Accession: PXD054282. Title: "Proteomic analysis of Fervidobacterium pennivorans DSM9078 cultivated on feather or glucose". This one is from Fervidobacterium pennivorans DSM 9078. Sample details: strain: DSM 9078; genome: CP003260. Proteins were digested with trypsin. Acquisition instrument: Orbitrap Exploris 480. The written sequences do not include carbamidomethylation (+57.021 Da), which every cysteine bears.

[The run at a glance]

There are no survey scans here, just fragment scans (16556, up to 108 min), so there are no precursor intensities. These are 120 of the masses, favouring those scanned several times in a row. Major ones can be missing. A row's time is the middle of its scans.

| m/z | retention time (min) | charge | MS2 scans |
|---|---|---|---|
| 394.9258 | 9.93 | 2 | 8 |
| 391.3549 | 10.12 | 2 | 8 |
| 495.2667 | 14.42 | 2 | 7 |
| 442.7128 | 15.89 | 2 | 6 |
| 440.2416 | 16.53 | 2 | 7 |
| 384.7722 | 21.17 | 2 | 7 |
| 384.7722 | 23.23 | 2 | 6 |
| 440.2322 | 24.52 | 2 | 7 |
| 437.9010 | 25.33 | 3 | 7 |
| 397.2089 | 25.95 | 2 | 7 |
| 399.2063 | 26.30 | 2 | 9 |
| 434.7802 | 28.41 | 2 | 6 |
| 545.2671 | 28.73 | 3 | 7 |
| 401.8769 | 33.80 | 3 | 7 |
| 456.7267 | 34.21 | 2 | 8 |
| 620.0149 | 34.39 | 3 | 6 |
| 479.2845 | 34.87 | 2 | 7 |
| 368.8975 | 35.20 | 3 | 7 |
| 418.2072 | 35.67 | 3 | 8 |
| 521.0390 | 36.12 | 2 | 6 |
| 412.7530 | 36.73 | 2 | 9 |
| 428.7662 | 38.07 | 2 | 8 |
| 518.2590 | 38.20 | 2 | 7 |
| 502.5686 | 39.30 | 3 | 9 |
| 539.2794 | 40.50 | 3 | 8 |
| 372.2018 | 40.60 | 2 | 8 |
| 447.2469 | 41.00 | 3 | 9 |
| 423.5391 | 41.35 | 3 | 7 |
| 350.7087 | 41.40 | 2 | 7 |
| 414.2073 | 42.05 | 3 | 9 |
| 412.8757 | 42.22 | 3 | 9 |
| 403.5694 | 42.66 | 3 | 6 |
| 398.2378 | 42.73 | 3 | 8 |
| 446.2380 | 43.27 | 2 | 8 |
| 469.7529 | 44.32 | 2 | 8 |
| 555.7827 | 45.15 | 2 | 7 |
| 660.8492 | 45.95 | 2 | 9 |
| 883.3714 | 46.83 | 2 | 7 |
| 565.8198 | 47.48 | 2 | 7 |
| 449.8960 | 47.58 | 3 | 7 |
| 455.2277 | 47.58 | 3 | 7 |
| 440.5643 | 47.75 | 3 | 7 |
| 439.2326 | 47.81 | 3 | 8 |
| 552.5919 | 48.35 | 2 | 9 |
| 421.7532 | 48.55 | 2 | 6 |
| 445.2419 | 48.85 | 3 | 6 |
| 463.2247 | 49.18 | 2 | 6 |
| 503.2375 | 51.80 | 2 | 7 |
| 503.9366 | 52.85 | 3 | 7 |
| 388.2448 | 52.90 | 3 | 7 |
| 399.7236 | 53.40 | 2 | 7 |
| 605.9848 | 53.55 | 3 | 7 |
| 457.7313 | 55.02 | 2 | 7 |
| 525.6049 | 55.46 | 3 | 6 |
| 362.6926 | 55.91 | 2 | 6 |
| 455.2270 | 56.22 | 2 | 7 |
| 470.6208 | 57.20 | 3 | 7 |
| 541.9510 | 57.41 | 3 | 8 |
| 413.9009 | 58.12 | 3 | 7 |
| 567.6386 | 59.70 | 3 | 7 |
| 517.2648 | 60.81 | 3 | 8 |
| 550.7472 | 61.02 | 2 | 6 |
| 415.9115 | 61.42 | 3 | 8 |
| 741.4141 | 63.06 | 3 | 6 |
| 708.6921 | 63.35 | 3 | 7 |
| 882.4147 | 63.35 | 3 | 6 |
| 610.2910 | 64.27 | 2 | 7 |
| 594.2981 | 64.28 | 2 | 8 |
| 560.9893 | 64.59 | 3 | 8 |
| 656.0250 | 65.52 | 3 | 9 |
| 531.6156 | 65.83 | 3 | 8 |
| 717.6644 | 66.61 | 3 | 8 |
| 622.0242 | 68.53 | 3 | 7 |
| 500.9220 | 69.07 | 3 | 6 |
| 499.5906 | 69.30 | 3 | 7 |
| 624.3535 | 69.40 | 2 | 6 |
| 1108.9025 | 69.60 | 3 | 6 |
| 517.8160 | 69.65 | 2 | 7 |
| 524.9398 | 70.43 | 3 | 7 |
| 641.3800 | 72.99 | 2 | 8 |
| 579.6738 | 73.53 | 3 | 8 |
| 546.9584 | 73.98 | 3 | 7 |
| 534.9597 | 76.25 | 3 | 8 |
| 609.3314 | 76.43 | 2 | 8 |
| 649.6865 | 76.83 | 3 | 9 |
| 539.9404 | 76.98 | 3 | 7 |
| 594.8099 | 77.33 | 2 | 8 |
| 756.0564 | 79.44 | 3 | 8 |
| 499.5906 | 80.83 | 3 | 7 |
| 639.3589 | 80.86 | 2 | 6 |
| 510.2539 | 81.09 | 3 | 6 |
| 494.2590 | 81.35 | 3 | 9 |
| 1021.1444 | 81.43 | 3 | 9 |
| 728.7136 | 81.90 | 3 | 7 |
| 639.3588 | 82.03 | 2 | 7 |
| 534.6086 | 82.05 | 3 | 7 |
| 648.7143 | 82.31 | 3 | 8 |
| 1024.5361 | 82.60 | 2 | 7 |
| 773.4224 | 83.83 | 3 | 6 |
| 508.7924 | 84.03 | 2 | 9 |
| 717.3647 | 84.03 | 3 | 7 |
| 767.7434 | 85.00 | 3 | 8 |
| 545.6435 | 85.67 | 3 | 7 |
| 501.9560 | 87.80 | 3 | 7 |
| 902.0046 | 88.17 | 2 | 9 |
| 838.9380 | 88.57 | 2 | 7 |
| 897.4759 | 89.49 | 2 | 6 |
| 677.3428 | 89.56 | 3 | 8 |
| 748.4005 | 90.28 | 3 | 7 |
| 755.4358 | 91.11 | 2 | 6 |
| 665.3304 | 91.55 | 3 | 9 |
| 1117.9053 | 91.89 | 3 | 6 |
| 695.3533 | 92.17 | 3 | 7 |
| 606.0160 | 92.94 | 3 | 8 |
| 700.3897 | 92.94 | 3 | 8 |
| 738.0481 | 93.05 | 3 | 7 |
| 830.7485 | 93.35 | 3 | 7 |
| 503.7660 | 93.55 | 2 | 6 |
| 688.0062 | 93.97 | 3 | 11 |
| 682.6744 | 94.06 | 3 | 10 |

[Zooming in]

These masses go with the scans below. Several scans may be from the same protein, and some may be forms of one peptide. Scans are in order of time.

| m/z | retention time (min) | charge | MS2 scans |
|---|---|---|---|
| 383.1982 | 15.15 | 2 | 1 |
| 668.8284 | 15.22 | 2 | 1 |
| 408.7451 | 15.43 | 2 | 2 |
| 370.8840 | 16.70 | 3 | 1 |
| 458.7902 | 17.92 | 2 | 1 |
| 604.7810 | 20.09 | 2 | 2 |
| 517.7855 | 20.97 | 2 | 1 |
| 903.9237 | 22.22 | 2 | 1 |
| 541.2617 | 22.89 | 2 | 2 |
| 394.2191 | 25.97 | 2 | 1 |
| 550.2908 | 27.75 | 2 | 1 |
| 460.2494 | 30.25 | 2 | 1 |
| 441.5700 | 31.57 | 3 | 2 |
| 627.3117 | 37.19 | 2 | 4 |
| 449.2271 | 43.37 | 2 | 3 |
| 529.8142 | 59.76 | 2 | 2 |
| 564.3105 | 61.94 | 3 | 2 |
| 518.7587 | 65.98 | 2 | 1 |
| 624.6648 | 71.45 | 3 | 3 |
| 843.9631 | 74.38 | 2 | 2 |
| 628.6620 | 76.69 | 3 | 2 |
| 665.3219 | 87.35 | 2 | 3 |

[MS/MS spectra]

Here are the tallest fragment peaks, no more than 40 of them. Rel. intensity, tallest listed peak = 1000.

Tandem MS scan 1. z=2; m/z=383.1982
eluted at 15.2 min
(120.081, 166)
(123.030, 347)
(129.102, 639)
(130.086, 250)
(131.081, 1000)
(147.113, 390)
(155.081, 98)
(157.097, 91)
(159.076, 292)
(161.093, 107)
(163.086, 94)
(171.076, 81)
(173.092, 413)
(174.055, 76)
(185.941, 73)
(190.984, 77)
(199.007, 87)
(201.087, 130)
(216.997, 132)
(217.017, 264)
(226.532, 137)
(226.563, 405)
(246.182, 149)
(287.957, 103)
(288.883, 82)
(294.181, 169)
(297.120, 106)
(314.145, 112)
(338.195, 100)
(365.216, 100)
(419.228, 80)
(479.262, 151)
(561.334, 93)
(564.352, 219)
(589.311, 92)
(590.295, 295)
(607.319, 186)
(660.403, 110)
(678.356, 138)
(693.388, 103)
Interpreted peaks: 147.113 -> y1, 294.181 -> y2, 365.216 -> y3, 479.262 -> y4, 607.319 -> y5, 678.356 -> y6, 159.076 -> b2, 129.102 -> y1-H2O, 130.086 -> y1-NH3, 590.295 -> y5-NH3, 131.081 -> a2, 314.145 -> AQN internal, 120.081 -> imm F
Putative peptide: SAQNAFK, near certain, 99%
Protein: ABC-type sugar transport system, periplasmic component (Ferpe_0448, H9UAP5)

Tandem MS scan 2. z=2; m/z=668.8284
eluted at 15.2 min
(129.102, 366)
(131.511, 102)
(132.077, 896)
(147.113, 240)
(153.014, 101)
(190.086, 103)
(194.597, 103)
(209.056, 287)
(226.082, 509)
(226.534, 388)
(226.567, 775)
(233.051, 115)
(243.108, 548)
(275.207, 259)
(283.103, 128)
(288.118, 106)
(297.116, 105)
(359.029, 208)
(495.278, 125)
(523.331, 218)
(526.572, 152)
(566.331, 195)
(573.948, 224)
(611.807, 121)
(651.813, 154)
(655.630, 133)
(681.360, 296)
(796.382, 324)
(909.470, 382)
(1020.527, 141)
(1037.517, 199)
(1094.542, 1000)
Interpreted peaks: 147.113 -> y1, 275.207 -> y2, 566.331 -> y4, 681.360 -> y5, 796.382 -> y6, 909.470 -> y7, 1037.517 -> y8, 1094.542 -> y9, 611.807 -> y10²⁺, 243.108 -> b2, 129.102 -> y1-H2O, 226.082 -> b2-NH3, 283.103 -> b3-NH3
Putative peptide: NQGQLDDYQKK, near certain, 99%
Protein: ABC-type sugar transport system, periplasmic component (Ferpe_0448, H9UAP5)

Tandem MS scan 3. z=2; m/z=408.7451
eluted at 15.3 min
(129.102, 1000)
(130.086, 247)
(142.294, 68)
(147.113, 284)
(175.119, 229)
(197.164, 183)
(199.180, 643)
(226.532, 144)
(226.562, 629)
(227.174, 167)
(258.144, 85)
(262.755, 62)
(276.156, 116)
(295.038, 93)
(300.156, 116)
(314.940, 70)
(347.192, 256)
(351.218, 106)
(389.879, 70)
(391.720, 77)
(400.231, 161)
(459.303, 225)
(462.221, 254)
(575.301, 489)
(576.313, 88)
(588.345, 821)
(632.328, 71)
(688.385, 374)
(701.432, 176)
Interpreted peaks: 147.113 -> y1, 276.156 -> y2, 347.192 -> y3, 462.221 -> y4, 575.301 -> y5, 688.385 -> y6, 129.102 -> y1-H2O, 130.086 -> y1-NH3, 258.144 -> y2-H2O, 400.231 -> p-NH3²⁺, 300.156 -> IDA internal
Putative peptide: KLIDAEK, near certain, 99%
Protein: ABC-type sugar transport system, periplasmic component (Ferpe_0448, H9UAP5)

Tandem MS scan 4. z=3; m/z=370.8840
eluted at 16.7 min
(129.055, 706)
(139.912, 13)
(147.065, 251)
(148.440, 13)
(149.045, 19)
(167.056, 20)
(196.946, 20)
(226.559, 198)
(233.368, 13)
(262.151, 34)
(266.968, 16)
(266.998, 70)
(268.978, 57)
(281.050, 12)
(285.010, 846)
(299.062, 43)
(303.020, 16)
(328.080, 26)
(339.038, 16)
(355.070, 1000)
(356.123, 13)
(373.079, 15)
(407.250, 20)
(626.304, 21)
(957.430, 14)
Interpreted peaks: 262.151 -> y2, 407.250 -> b3
Putative peptide: RHIIITDSR, very likely, 85%
Protein: Xaa-Pro aminopeptidase (Ferpe_0658, H9UB94)

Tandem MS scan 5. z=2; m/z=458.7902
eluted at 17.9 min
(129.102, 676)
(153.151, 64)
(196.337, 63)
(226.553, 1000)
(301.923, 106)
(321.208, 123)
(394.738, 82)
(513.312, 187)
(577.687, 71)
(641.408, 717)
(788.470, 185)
Interpreted peaks: 641.408 -> y5, 321.208 -> y5²⁺, 788.470 -> y6, 394.738 -> y6²⁺, 129.102 -> y1-H2O
Putative peptide: KFPQLRK, likely, 65%
Protein: ABC-type sugar transport system, periplasmic component (Ferpe_0448, H9UAP5), if the peptide is right

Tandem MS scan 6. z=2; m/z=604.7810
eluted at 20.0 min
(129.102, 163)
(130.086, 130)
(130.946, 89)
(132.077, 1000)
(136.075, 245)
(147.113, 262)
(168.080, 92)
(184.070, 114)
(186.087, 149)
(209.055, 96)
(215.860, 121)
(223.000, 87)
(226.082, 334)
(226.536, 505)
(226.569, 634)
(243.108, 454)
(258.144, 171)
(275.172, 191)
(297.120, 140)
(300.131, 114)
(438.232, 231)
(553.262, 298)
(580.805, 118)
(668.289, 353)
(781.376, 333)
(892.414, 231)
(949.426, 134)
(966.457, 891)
Compared with scan 2, the neutral mass is about 128.09 Da lighter. Recurring here: scan 2's b2 and y1. Moved by the same mass: scan 2's y4 to 438.232 (y3 here), y5 to 553.262 (y4 here), y6 to 668.289 (y5 here), y7 to 781.376 (y6 here), y9 to 966.457 (y8 here).
Interpreted peaks: 147.113 -> y1, 275.172 -> y2, 438.232 -> y3, 553.262 -> y4, 668.289 -> y5, 781.376 -> y6, 966.457 -> y8, 243.108 -> b2, 300.131 -> b3, 129.102 -> y1-H2O, 130.086 -> y1-NH3, 258.144 -> y2-NH3, 892.414 -> y7-NH3, 949.426 -> y8-NH3, 226.082 -> b2-NH3, 186.087 -> QG internal, 136.075 -> imm Y
Putative peptide: NQGQLDDYQK, near certain, 99%
Protein: ABC-type sugar transport system, periplasmic component (Ferpe_0448, H9UAP5)

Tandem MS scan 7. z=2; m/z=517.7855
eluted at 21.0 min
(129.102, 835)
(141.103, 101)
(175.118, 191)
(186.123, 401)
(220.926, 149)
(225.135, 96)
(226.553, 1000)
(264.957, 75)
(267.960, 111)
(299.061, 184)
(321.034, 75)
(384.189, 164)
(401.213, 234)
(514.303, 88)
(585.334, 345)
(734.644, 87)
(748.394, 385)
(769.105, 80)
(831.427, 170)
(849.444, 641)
Interpreted peaks: 175.118 -> y1, 401.213 -> y3, 585.334 -> y5, 748.394 -> y6, 849.444 -> y7, 186.123 -> b2, 384.189 -> y3-NH3, 831.427 -> y7-H2O
Putative peptide: GKTYALPER, near certain, 99%
Protein: ABC-type sugar transport system, periplasmic component (Ferpe_0448, H9UAP5)

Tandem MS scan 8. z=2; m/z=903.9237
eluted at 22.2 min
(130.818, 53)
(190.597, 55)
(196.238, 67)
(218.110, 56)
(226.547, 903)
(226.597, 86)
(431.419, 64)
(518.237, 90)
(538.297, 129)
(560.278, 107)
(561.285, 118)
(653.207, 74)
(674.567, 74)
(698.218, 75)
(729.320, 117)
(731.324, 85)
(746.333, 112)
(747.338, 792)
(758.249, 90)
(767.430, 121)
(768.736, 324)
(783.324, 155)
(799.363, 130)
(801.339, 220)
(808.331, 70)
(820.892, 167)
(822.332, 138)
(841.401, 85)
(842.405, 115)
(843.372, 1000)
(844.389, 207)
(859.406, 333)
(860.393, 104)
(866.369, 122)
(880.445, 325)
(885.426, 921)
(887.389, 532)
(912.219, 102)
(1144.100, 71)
Interpreted peaks: no assignments
Putative peptide: no confident match

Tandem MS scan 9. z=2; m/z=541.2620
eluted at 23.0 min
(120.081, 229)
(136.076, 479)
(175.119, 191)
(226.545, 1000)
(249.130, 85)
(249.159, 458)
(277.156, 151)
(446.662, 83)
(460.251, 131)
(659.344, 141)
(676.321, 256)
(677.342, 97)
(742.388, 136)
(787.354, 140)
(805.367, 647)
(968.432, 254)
Interpreted peaks: 175.119 -> y1, 460.251 -> y4, 676.321 -> y6, 805.367 -> y7, 968.432 -> y8, 277.156 -> b2, 787.354 -> y7-H2O, 249.159 -> a2, 136.076 -> imm Y
Putative peptide: LYESEGVER, near certain, 99%
Protein: ABC-type sugar transport system, periplasmic component (Ferpe_0448, H9UAP5)

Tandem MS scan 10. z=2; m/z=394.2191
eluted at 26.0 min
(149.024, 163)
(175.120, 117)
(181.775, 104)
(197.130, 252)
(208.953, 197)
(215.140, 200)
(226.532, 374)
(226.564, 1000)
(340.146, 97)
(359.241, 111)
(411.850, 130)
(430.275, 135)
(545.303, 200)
Interpreted peaks: 175.120 -> y1, 359.241 -> y3, 430.275 -> y4, 545.303 -> y5, 340.146 -> b3-H2O, 215.140 -> a2
Putative peptide: EIDAIAR, very likely, 90%; ELDAIAR, long shot, 5%
Protein: Xaa-Pro aminopeptidase (Ferpe_0658, H9UB94)

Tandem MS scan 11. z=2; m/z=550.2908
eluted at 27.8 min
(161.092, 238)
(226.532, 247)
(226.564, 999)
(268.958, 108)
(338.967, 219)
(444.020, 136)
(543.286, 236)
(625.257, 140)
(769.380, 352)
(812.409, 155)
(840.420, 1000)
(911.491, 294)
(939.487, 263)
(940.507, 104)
Interpreted peaks: 161.092 -> y2, 543.286 -> b5, 769.380 -> b7, 840.420 -> b8, 939.487 -> b9, 911.491 -> a9
Putative peptide: RGEVTPEAVAA, very likely, 90%
Protein: ABC-type sugar transport system, periplasmic component (Ferpe_0448, H9UAP5)

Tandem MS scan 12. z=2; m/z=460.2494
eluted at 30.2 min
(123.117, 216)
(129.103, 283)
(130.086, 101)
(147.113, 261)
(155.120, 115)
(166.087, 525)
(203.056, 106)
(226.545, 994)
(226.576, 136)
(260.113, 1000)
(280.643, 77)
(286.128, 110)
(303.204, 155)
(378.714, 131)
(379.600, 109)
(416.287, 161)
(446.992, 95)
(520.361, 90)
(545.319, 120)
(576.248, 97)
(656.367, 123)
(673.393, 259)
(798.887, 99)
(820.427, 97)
Interpreted peaks: 147.113 -> y1, 303.204 -> y3, 416.287 -> y4, 673.393 -> y6, 820.427 -> y7, 129.103 -> y1-H2O, 130.086 -> y1-NH3, 656.367 -> y6-NH3
Putative peptide: VM(ox)QELGVK, near certain, 99%
Protein: Purine nucleoside phosphorylase (Ferpe_0172, H9U9Y0)

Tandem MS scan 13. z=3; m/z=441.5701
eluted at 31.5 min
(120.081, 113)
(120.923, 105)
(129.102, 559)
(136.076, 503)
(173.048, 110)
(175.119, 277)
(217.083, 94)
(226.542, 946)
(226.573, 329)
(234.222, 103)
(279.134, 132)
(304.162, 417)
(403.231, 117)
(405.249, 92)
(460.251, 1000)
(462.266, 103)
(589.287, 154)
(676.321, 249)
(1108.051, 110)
Against scan 9, this peptide measures about 241.18 Da heavier. Recurring here: scan 9's y1, y4 and y6.
Interpreted peaks: 175.119 -> y1, 304.162 -> y2, 403.231 -> y3, 460.251 -> y4, 589.287 -> y5, 676.321 -> y6, 217.083 -> ES internal, 405.249 -> KLY internal, 136.076 -> imm Y
Putative peptide: LKLYESEGVER, near certain, 98%
Protein: ABC-type sugar transport system, periplasmic component (Ferpe_0448, H9UAP5)

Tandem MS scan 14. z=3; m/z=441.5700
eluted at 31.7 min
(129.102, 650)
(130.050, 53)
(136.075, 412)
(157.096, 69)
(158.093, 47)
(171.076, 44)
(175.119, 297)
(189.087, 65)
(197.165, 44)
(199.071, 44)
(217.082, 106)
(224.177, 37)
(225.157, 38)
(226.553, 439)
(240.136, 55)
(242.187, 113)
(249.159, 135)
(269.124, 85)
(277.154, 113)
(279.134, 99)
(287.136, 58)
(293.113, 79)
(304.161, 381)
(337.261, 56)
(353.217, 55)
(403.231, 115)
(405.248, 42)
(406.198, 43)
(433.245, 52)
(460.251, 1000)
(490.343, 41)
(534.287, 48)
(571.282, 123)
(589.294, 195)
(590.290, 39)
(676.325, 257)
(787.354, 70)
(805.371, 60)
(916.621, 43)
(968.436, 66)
The same precursor as scan 13 and at about the same time. Shared peaks include that scan's y1, y2, y3, y4, y5 and y6.
Interpreted peaks: 175.119 -> y1, 304.161 -> y2, 403.231 -> y3, 460.251 -> y4, 589.294 -> y5, 676.325 -> y6, 805.371 -> y7, 968.436 -> y8, 242.187 -> b2, 158.093 -> y1-NH3, 287.136 -> y2-NH3, 571.282 -> y5-H2O, 787.354 -> y7-H2O, 224.177 -> b2-H2O, 225.157 -> b2-NH3, 337.261 -> b3-H2O, 129.102 -> GV-CO internal, 157.096 -> GV internal, 189.087 -> ES-CO internal, 199.071 -> ES-H2O internal, 217.082 -> ES internal, 249.159 -> LY-CO internal, 277.154 -> LY internal, 293.113 -> YE internal, 405.248 -> KLY internal, 406.198 -> LYE internal, 136.075 -> imm Y
Putative peptide: LKLYESEGVER, near certain, 99%
Protein: ABC-type sugar transport system, periplasmic component (Ferpe_0448, H9UAP5)

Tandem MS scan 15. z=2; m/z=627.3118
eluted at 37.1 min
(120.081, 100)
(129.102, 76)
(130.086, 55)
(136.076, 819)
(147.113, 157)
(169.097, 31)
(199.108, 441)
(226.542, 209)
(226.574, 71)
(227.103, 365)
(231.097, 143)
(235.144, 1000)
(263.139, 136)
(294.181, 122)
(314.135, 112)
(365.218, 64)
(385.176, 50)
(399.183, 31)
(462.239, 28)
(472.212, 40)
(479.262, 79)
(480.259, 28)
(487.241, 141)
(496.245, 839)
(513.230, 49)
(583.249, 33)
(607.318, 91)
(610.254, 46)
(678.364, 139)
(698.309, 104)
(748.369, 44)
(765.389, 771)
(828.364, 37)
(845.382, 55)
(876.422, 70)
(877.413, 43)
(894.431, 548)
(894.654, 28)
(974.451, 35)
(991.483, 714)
Against scan 1, this peptide measures about 488.23 Da heavier. The peaks in common include that scan's y1, y2, y3, y4 and y5.
Interpreted peaks: 147.113 -> y1, 294.181 -> y2, 365.218 -> y3, 479.262 -> y4, 607.318 -> y5, 765.389 -> y7, 894.431 -> y8, 991.483 -> y9, 496.245 -> y9²⁺, 263.139 -> b2, 129.102 -> y1-H2O, 130.086 -> y1-NH3, 462.239 -> y4-NH3, 748.369 -> y7-NH3, 876.422 -> y8-H2O, 974.451 -> y9-NH3, 487.241 -> y9-H2O²⁺, 235.144 -> a2, 199.108 -> PE-CO internal, 227.103 -> PE internal, 314.135 -> PES internal, 513.230 -> PESAQ internal, 120.081 -> imm F, 136.076 -> imm Y
Putative peptide: YVPESAQNAFK, near certain, 99%
Protein: ABC-type sugar transport system, periplasmic component (Ferpe_0448, H9UAP5)

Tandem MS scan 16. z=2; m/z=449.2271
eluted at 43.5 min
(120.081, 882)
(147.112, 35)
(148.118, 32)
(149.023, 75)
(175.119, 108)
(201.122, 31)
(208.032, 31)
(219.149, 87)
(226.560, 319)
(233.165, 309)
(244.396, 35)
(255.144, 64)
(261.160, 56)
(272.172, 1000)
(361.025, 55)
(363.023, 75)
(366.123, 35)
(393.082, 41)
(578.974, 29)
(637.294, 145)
Interpreted peaks: 175.119 -> y1, 272.172 -> y2, 637.294 -> y5, 261.160 -> b2, 255.144 -> y2-NH3, 233.165 -> a2, 201.122 -> LS internal, 120.081 -> imm F
Putative peptide: FLSYDPR, likely, 80%
Protein: ABC-type sugar transport system, periplasmic component (Ferpe_0448, H9UAP5), if the peptide is right

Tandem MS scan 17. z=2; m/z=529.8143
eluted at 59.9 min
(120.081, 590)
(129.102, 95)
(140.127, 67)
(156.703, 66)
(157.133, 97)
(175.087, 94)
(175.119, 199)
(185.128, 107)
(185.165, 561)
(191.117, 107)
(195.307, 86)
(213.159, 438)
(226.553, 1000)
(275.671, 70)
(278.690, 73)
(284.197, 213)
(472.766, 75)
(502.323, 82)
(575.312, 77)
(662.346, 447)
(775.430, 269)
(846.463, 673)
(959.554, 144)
Interpreted peaks: 175.119 -> y1, 575.312 -> y5, 662.346 -> y6, 775.430 -> y7, 846.463 -> y8, 959.554 -> y9, 213.159 -> b2, 284.197 -> b3, 185.165 -> a2, 157.133 -> LA-CO internal, 185.128 -> LA internal
Putative peptide: VLAISAITDR, near certain, 99%
Protein: Purine nucleoside phosphorylase (Ferpe_0172, H9U9Y0)

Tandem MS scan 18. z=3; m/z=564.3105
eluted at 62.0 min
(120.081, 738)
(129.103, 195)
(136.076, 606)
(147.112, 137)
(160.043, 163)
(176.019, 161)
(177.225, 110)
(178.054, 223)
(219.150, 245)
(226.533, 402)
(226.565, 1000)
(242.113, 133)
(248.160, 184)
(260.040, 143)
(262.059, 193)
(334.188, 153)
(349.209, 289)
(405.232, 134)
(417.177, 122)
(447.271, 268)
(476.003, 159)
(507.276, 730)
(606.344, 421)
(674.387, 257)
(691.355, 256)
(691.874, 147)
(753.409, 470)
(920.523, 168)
Interpreted peaks: 147.112 -> y1, 248.160 -> y2, 349.209 -> y3, 507.276 -> y5, 606.344 -> y6, 753.409 -> y7, 691.355 -> y12²⁺, 447.271 -> b4, 674.387 -> b6, 129.103 -> y1-H2O, 334.188 -> PVH internal, 120.081 -> imm F, 136.076 -> imm Y
Putative peptide: LPVHINYTFVSATTK, near certain, 99%
Protein: ABC-type sugar transport system, periplasmic component (Ferpe_0448, H9UAP5)

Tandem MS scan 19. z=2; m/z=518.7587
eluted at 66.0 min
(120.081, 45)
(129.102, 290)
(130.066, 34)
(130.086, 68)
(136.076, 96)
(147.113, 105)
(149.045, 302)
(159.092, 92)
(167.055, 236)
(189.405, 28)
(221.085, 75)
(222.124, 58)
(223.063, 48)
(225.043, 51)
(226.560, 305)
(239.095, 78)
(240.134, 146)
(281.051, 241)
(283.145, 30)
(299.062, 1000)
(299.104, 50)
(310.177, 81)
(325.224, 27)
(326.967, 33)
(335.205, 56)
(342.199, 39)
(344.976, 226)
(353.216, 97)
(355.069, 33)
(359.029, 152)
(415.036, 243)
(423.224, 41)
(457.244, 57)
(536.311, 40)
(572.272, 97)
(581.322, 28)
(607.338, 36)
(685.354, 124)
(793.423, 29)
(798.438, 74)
Interpreted peaks: 147.113 -> y1, 423.224 -> y3, 536.311 -> y4, 793.423 -> y6, 129.102 -> y1-H2O, 130.086 -> y1-NH3, 120.081 -> imm F, 159.092 -> imm W
Putative peptide: ENWAIFEK, very likely, 90%
Protein: ABC-type sugar transport system, periplasmic component (Ferpe_0448, H9UAP5)

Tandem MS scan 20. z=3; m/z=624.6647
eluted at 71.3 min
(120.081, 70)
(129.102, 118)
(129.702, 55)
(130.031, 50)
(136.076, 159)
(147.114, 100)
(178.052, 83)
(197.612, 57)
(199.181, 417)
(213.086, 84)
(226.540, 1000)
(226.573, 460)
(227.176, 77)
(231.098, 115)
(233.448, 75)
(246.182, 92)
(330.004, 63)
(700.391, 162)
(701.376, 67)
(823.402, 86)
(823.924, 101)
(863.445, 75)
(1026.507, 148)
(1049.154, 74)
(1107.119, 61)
Interpreted peaks: 147.114 -> y1, 246.182 -> y2, 700.391 -> y6, 863.445 -> y7, 1026.507 -> y8, 823.402 -> y13²⁺, 227.176 -> b2, 129.102 -> y1-H2O, 199.181 -> a2, 120.081 -> imm F, 136.076 -> imm Y
Putative peptide: LITEFNKYYPDIEVK, very likely, 90%
Protein: ABC-type sugar transport system, periplasmic component (Ferpe_0448, H9UAP5)

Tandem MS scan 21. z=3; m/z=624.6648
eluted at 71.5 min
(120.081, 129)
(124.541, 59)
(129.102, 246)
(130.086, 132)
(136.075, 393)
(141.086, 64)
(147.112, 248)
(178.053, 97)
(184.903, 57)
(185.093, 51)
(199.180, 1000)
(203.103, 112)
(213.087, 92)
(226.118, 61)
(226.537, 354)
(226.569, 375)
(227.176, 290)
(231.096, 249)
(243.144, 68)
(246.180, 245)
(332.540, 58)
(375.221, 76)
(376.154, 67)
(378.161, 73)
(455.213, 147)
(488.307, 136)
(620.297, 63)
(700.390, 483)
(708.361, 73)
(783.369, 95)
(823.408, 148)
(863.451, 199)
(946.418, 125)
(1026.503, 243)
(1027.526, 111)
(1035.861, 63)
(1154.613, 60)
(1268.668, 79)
The same precursor as scan 20 and at about the same time. Recurring here: scan 20's b2, y1, y2, y6, y7, y8 and y13²⁺.
Interpreted peaks: 147.112 -> y1, 246.180 -> y2, 375.221 -> y3, 488.307 -> y4, 700.390 -> y6, 863.451 -> y7, 1026.503 -> y8, 1154.613 -> y9, 1268.668 -> y10, 708.361 -> y11²⁺, 823.408 -> y13²⁺, 227.176 -> b2, 129.102 -> y1-H2O, 130.086 -> y1-NH3, 199.180 -> a2, 185.093 -> PD-CO internal, 203.103 -> TE-CO internal, 213.087 -> PD internal, 231.096 -> TE internal, 243.144 -> NK internal, 455.213 -> PDIE internal, 120.081 -> imm F, 136.075 -> imm Y
Putative peptide: LITEFNKYYPDIEVK, near certain, 99%
Protein: ABC-type sugar transport system, periplasmic component (Ferpe_0448, H9UAP5)

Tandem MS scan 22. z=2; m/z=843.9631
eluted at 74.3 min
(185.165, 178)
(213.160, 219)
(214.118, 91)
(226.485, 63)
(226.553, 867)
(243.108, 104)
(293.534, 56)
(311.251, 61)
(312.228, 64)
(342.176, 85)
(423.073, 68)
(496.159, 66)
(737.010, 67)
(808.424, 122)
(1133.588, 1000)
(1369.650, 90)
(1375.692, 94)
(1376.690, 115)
Interpreted peaks: 808.424 -> y7, 1133.588 -> y10, 1375.692 -> y12, 213.160 -> b2, 312.228 -> b3, 185.165 -> a2, 214.118 -> VN internal, 243.108 -> NQ internal, 342.176 -> VNQ internal, 1376.690 -> y12 13C
Putative peptide: LVVNQPEVNSFLTAR, very likely, 90%
Protein: ABC-type sugar transport system, periplasmic component (Ferpe_0448, H9UAP5)

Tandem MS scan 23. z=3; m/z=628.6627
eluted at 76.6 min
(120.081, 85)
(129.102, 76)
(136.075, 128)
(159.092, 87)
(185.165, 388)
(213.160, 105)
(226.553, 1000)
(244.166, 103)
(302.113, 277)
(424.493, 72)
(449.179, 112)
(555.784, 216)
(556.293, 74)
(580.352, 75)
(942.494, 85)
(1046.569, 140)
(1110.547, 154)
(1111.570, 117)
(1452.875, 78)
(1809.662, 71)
Interpreted peaks: 1110.547 -> y10, 555.784 -> y10²⁺, 213.160 -> b2, 942.494 -> b8, 129.102 -> y1-H2O, 1046.569 -> y10-CH4SO, 185.165 -> a2, 449.179 -> DWF internal, 120.081 -> imm F, 159.092 -> imm W
Putative peptide: LVDWFIPATM(ox)HPDVVK, toss-up, 60%
Protein: ABC-type sugar transport system, periplasmic component (Ferpe_0448, H9UAP5), if the peptide is right

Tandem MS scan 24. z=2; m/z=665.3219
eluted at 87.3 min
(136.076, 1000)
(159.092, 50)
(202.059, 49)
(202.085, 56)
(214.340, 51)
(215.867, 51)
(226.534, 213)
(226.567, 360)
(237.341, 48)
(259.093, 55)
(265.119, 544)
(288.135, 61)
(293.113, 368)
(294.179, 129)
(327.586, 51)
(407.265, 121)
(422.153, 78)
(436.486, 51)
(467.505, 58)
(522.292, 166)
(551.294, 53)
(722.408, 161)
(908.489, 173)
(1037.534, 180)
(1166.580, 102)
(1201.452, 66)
Interpreted peaks: 294.179 -> y2, 407.265 -> y3, 522.292 -> y4, 722.408 -> y6, 908.489 -> y7, 1037.534 -> y8, 1166.580 -> y9, 293.113 -> b2, 422.153 -> b3, 265.119 -> a2, 259.093 -> EE internal, 288.135 -> WT internal, 136.076 -> imm Y, 159.092 -> imm W
Putative peptide: YEEWTVDLFK, near certain, 99%
Protein: ABC-type sugar transport system, periplasmic component (Ferpe_0448, H9UAP5)

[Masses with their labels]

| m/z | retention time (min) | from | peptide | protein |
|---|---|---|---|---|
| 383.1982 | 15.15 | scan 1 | SAQNAFK | ABC-type sugar transport system, periplasmic component (H9UAP5) |
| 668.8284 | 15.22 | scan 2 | NQGQLDDYQKK | ABC-type sugar transport system, periplasmic component (H9UAP5) |
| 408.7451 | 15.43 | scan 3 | KLIDAEK | ABC-type sugar transport system, periplasmic component (H9UAP5) |
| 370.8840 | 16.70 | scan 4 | RHIIITDSR | Xaa-Pro aminopeptidase (H9UB94) |
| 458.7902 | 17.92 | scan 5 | KFPQLRK (uncertain) | ABC-type sugar transport system, periplasmic component (H9UAP5), if the peptide is right |
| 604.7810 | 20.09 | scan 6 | NQGQLDDYQK | ABC-type sugar transport system, periplasmic component (H9UAP5) |
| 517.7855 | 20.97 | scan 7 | GKTYALPER | ABC-type sugar transport system, periplasmic component (H9UAP5) |
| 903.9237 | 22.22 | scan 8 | unknown | - |
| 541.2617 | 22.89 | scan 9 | LYESEGVER | ABC-type sugar transport system, periplasmic component (H9UAP5) |
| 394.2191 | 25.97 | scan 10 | EIDAIAR | Xaa-Pro aminopeptidase (H9UB94) |
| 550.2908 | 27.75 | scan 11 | RGEVTPEAVAA | ABC-type sugar transport system, periplasmic component (H9UAP5) |
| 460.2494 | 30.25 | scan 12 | VM(ox)QELGVK | Purine nucleoside phosphorylase (H9U9Y0) |
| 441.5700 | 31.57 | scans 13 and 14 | LKLYESEGVER | ABC-type sugar transport system, periplasmic component (H9UAP5) |
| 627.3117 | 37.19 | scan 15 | YVPESAQNAFK | ABC-type sugar transport system, periplasmic component (H9UAP5) |
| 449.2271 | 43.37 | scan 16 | FLSYDPR (uncertain) | ABC-type sugar transport system, periplasmic component (H9UAP5), if the peptide is right |
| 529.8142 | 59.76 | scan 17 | VLAISAITDR | Purine nucleoside phosphorylase (H9U9Y0) |
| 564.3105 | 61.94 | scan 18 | LPVHINYTFVSATTK | ABC-type sugar transport system, periplasmic component (H9UAP5) |
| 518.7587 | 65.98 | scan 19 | ENWAIFEK | ABC-type sugar transport system, periplasmic component (H9UAP5) |
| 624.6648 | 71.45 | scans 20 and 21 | LITEFNKYYPDIEVK | ABC-type sugar transport system, periplasmic component (H9UAP5) |
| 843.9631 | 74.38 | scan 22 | LVVNQPEVNSFLTAR | ABC-type sugar transport system, periplasmic component (H9UAP5) |
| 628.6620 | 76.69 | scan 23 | LVDWFIPATM(ox)HPDVVK (uncertain) | ABC-type sugar transport system, periplasmic component (H9UAP5), if the peptide is right |
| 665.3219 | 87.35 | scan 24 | YEEWTVDLFK | ABC-type sugar transport system, periplasmic component (H9UAP5) |

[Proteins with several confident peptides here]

- Scans 1, 2, 3, 6, 7, 9, 11, 13, 14, 15, 18, 19, 20, 21, 22 and 24: 14 peptides of ABC-type sugar transport system, periplasmic component (Ferpe_0448, H9UAP5). These scans cover residues 38-67, 109-119, 122-130, 153-162, 241-251, 299-313, 336-346, 414-424 and 436-450 of its 462 residues. Scans 5, 16 and 23 may belong here too.
- Scans 4 and 10: 2 peptides of Xaa-Pro aminopeptidase (Ferpe_0658, H9UB94). These scans cover residues 55-63 and 274-280 of its 364 residues.
- Scans 12 and 17: 2 peptides of Purine nucleoside phosphorylase (Ferpe_0172, H9U9Y0). These scans cover residues 104-111 and 232-241 of its 277 residues.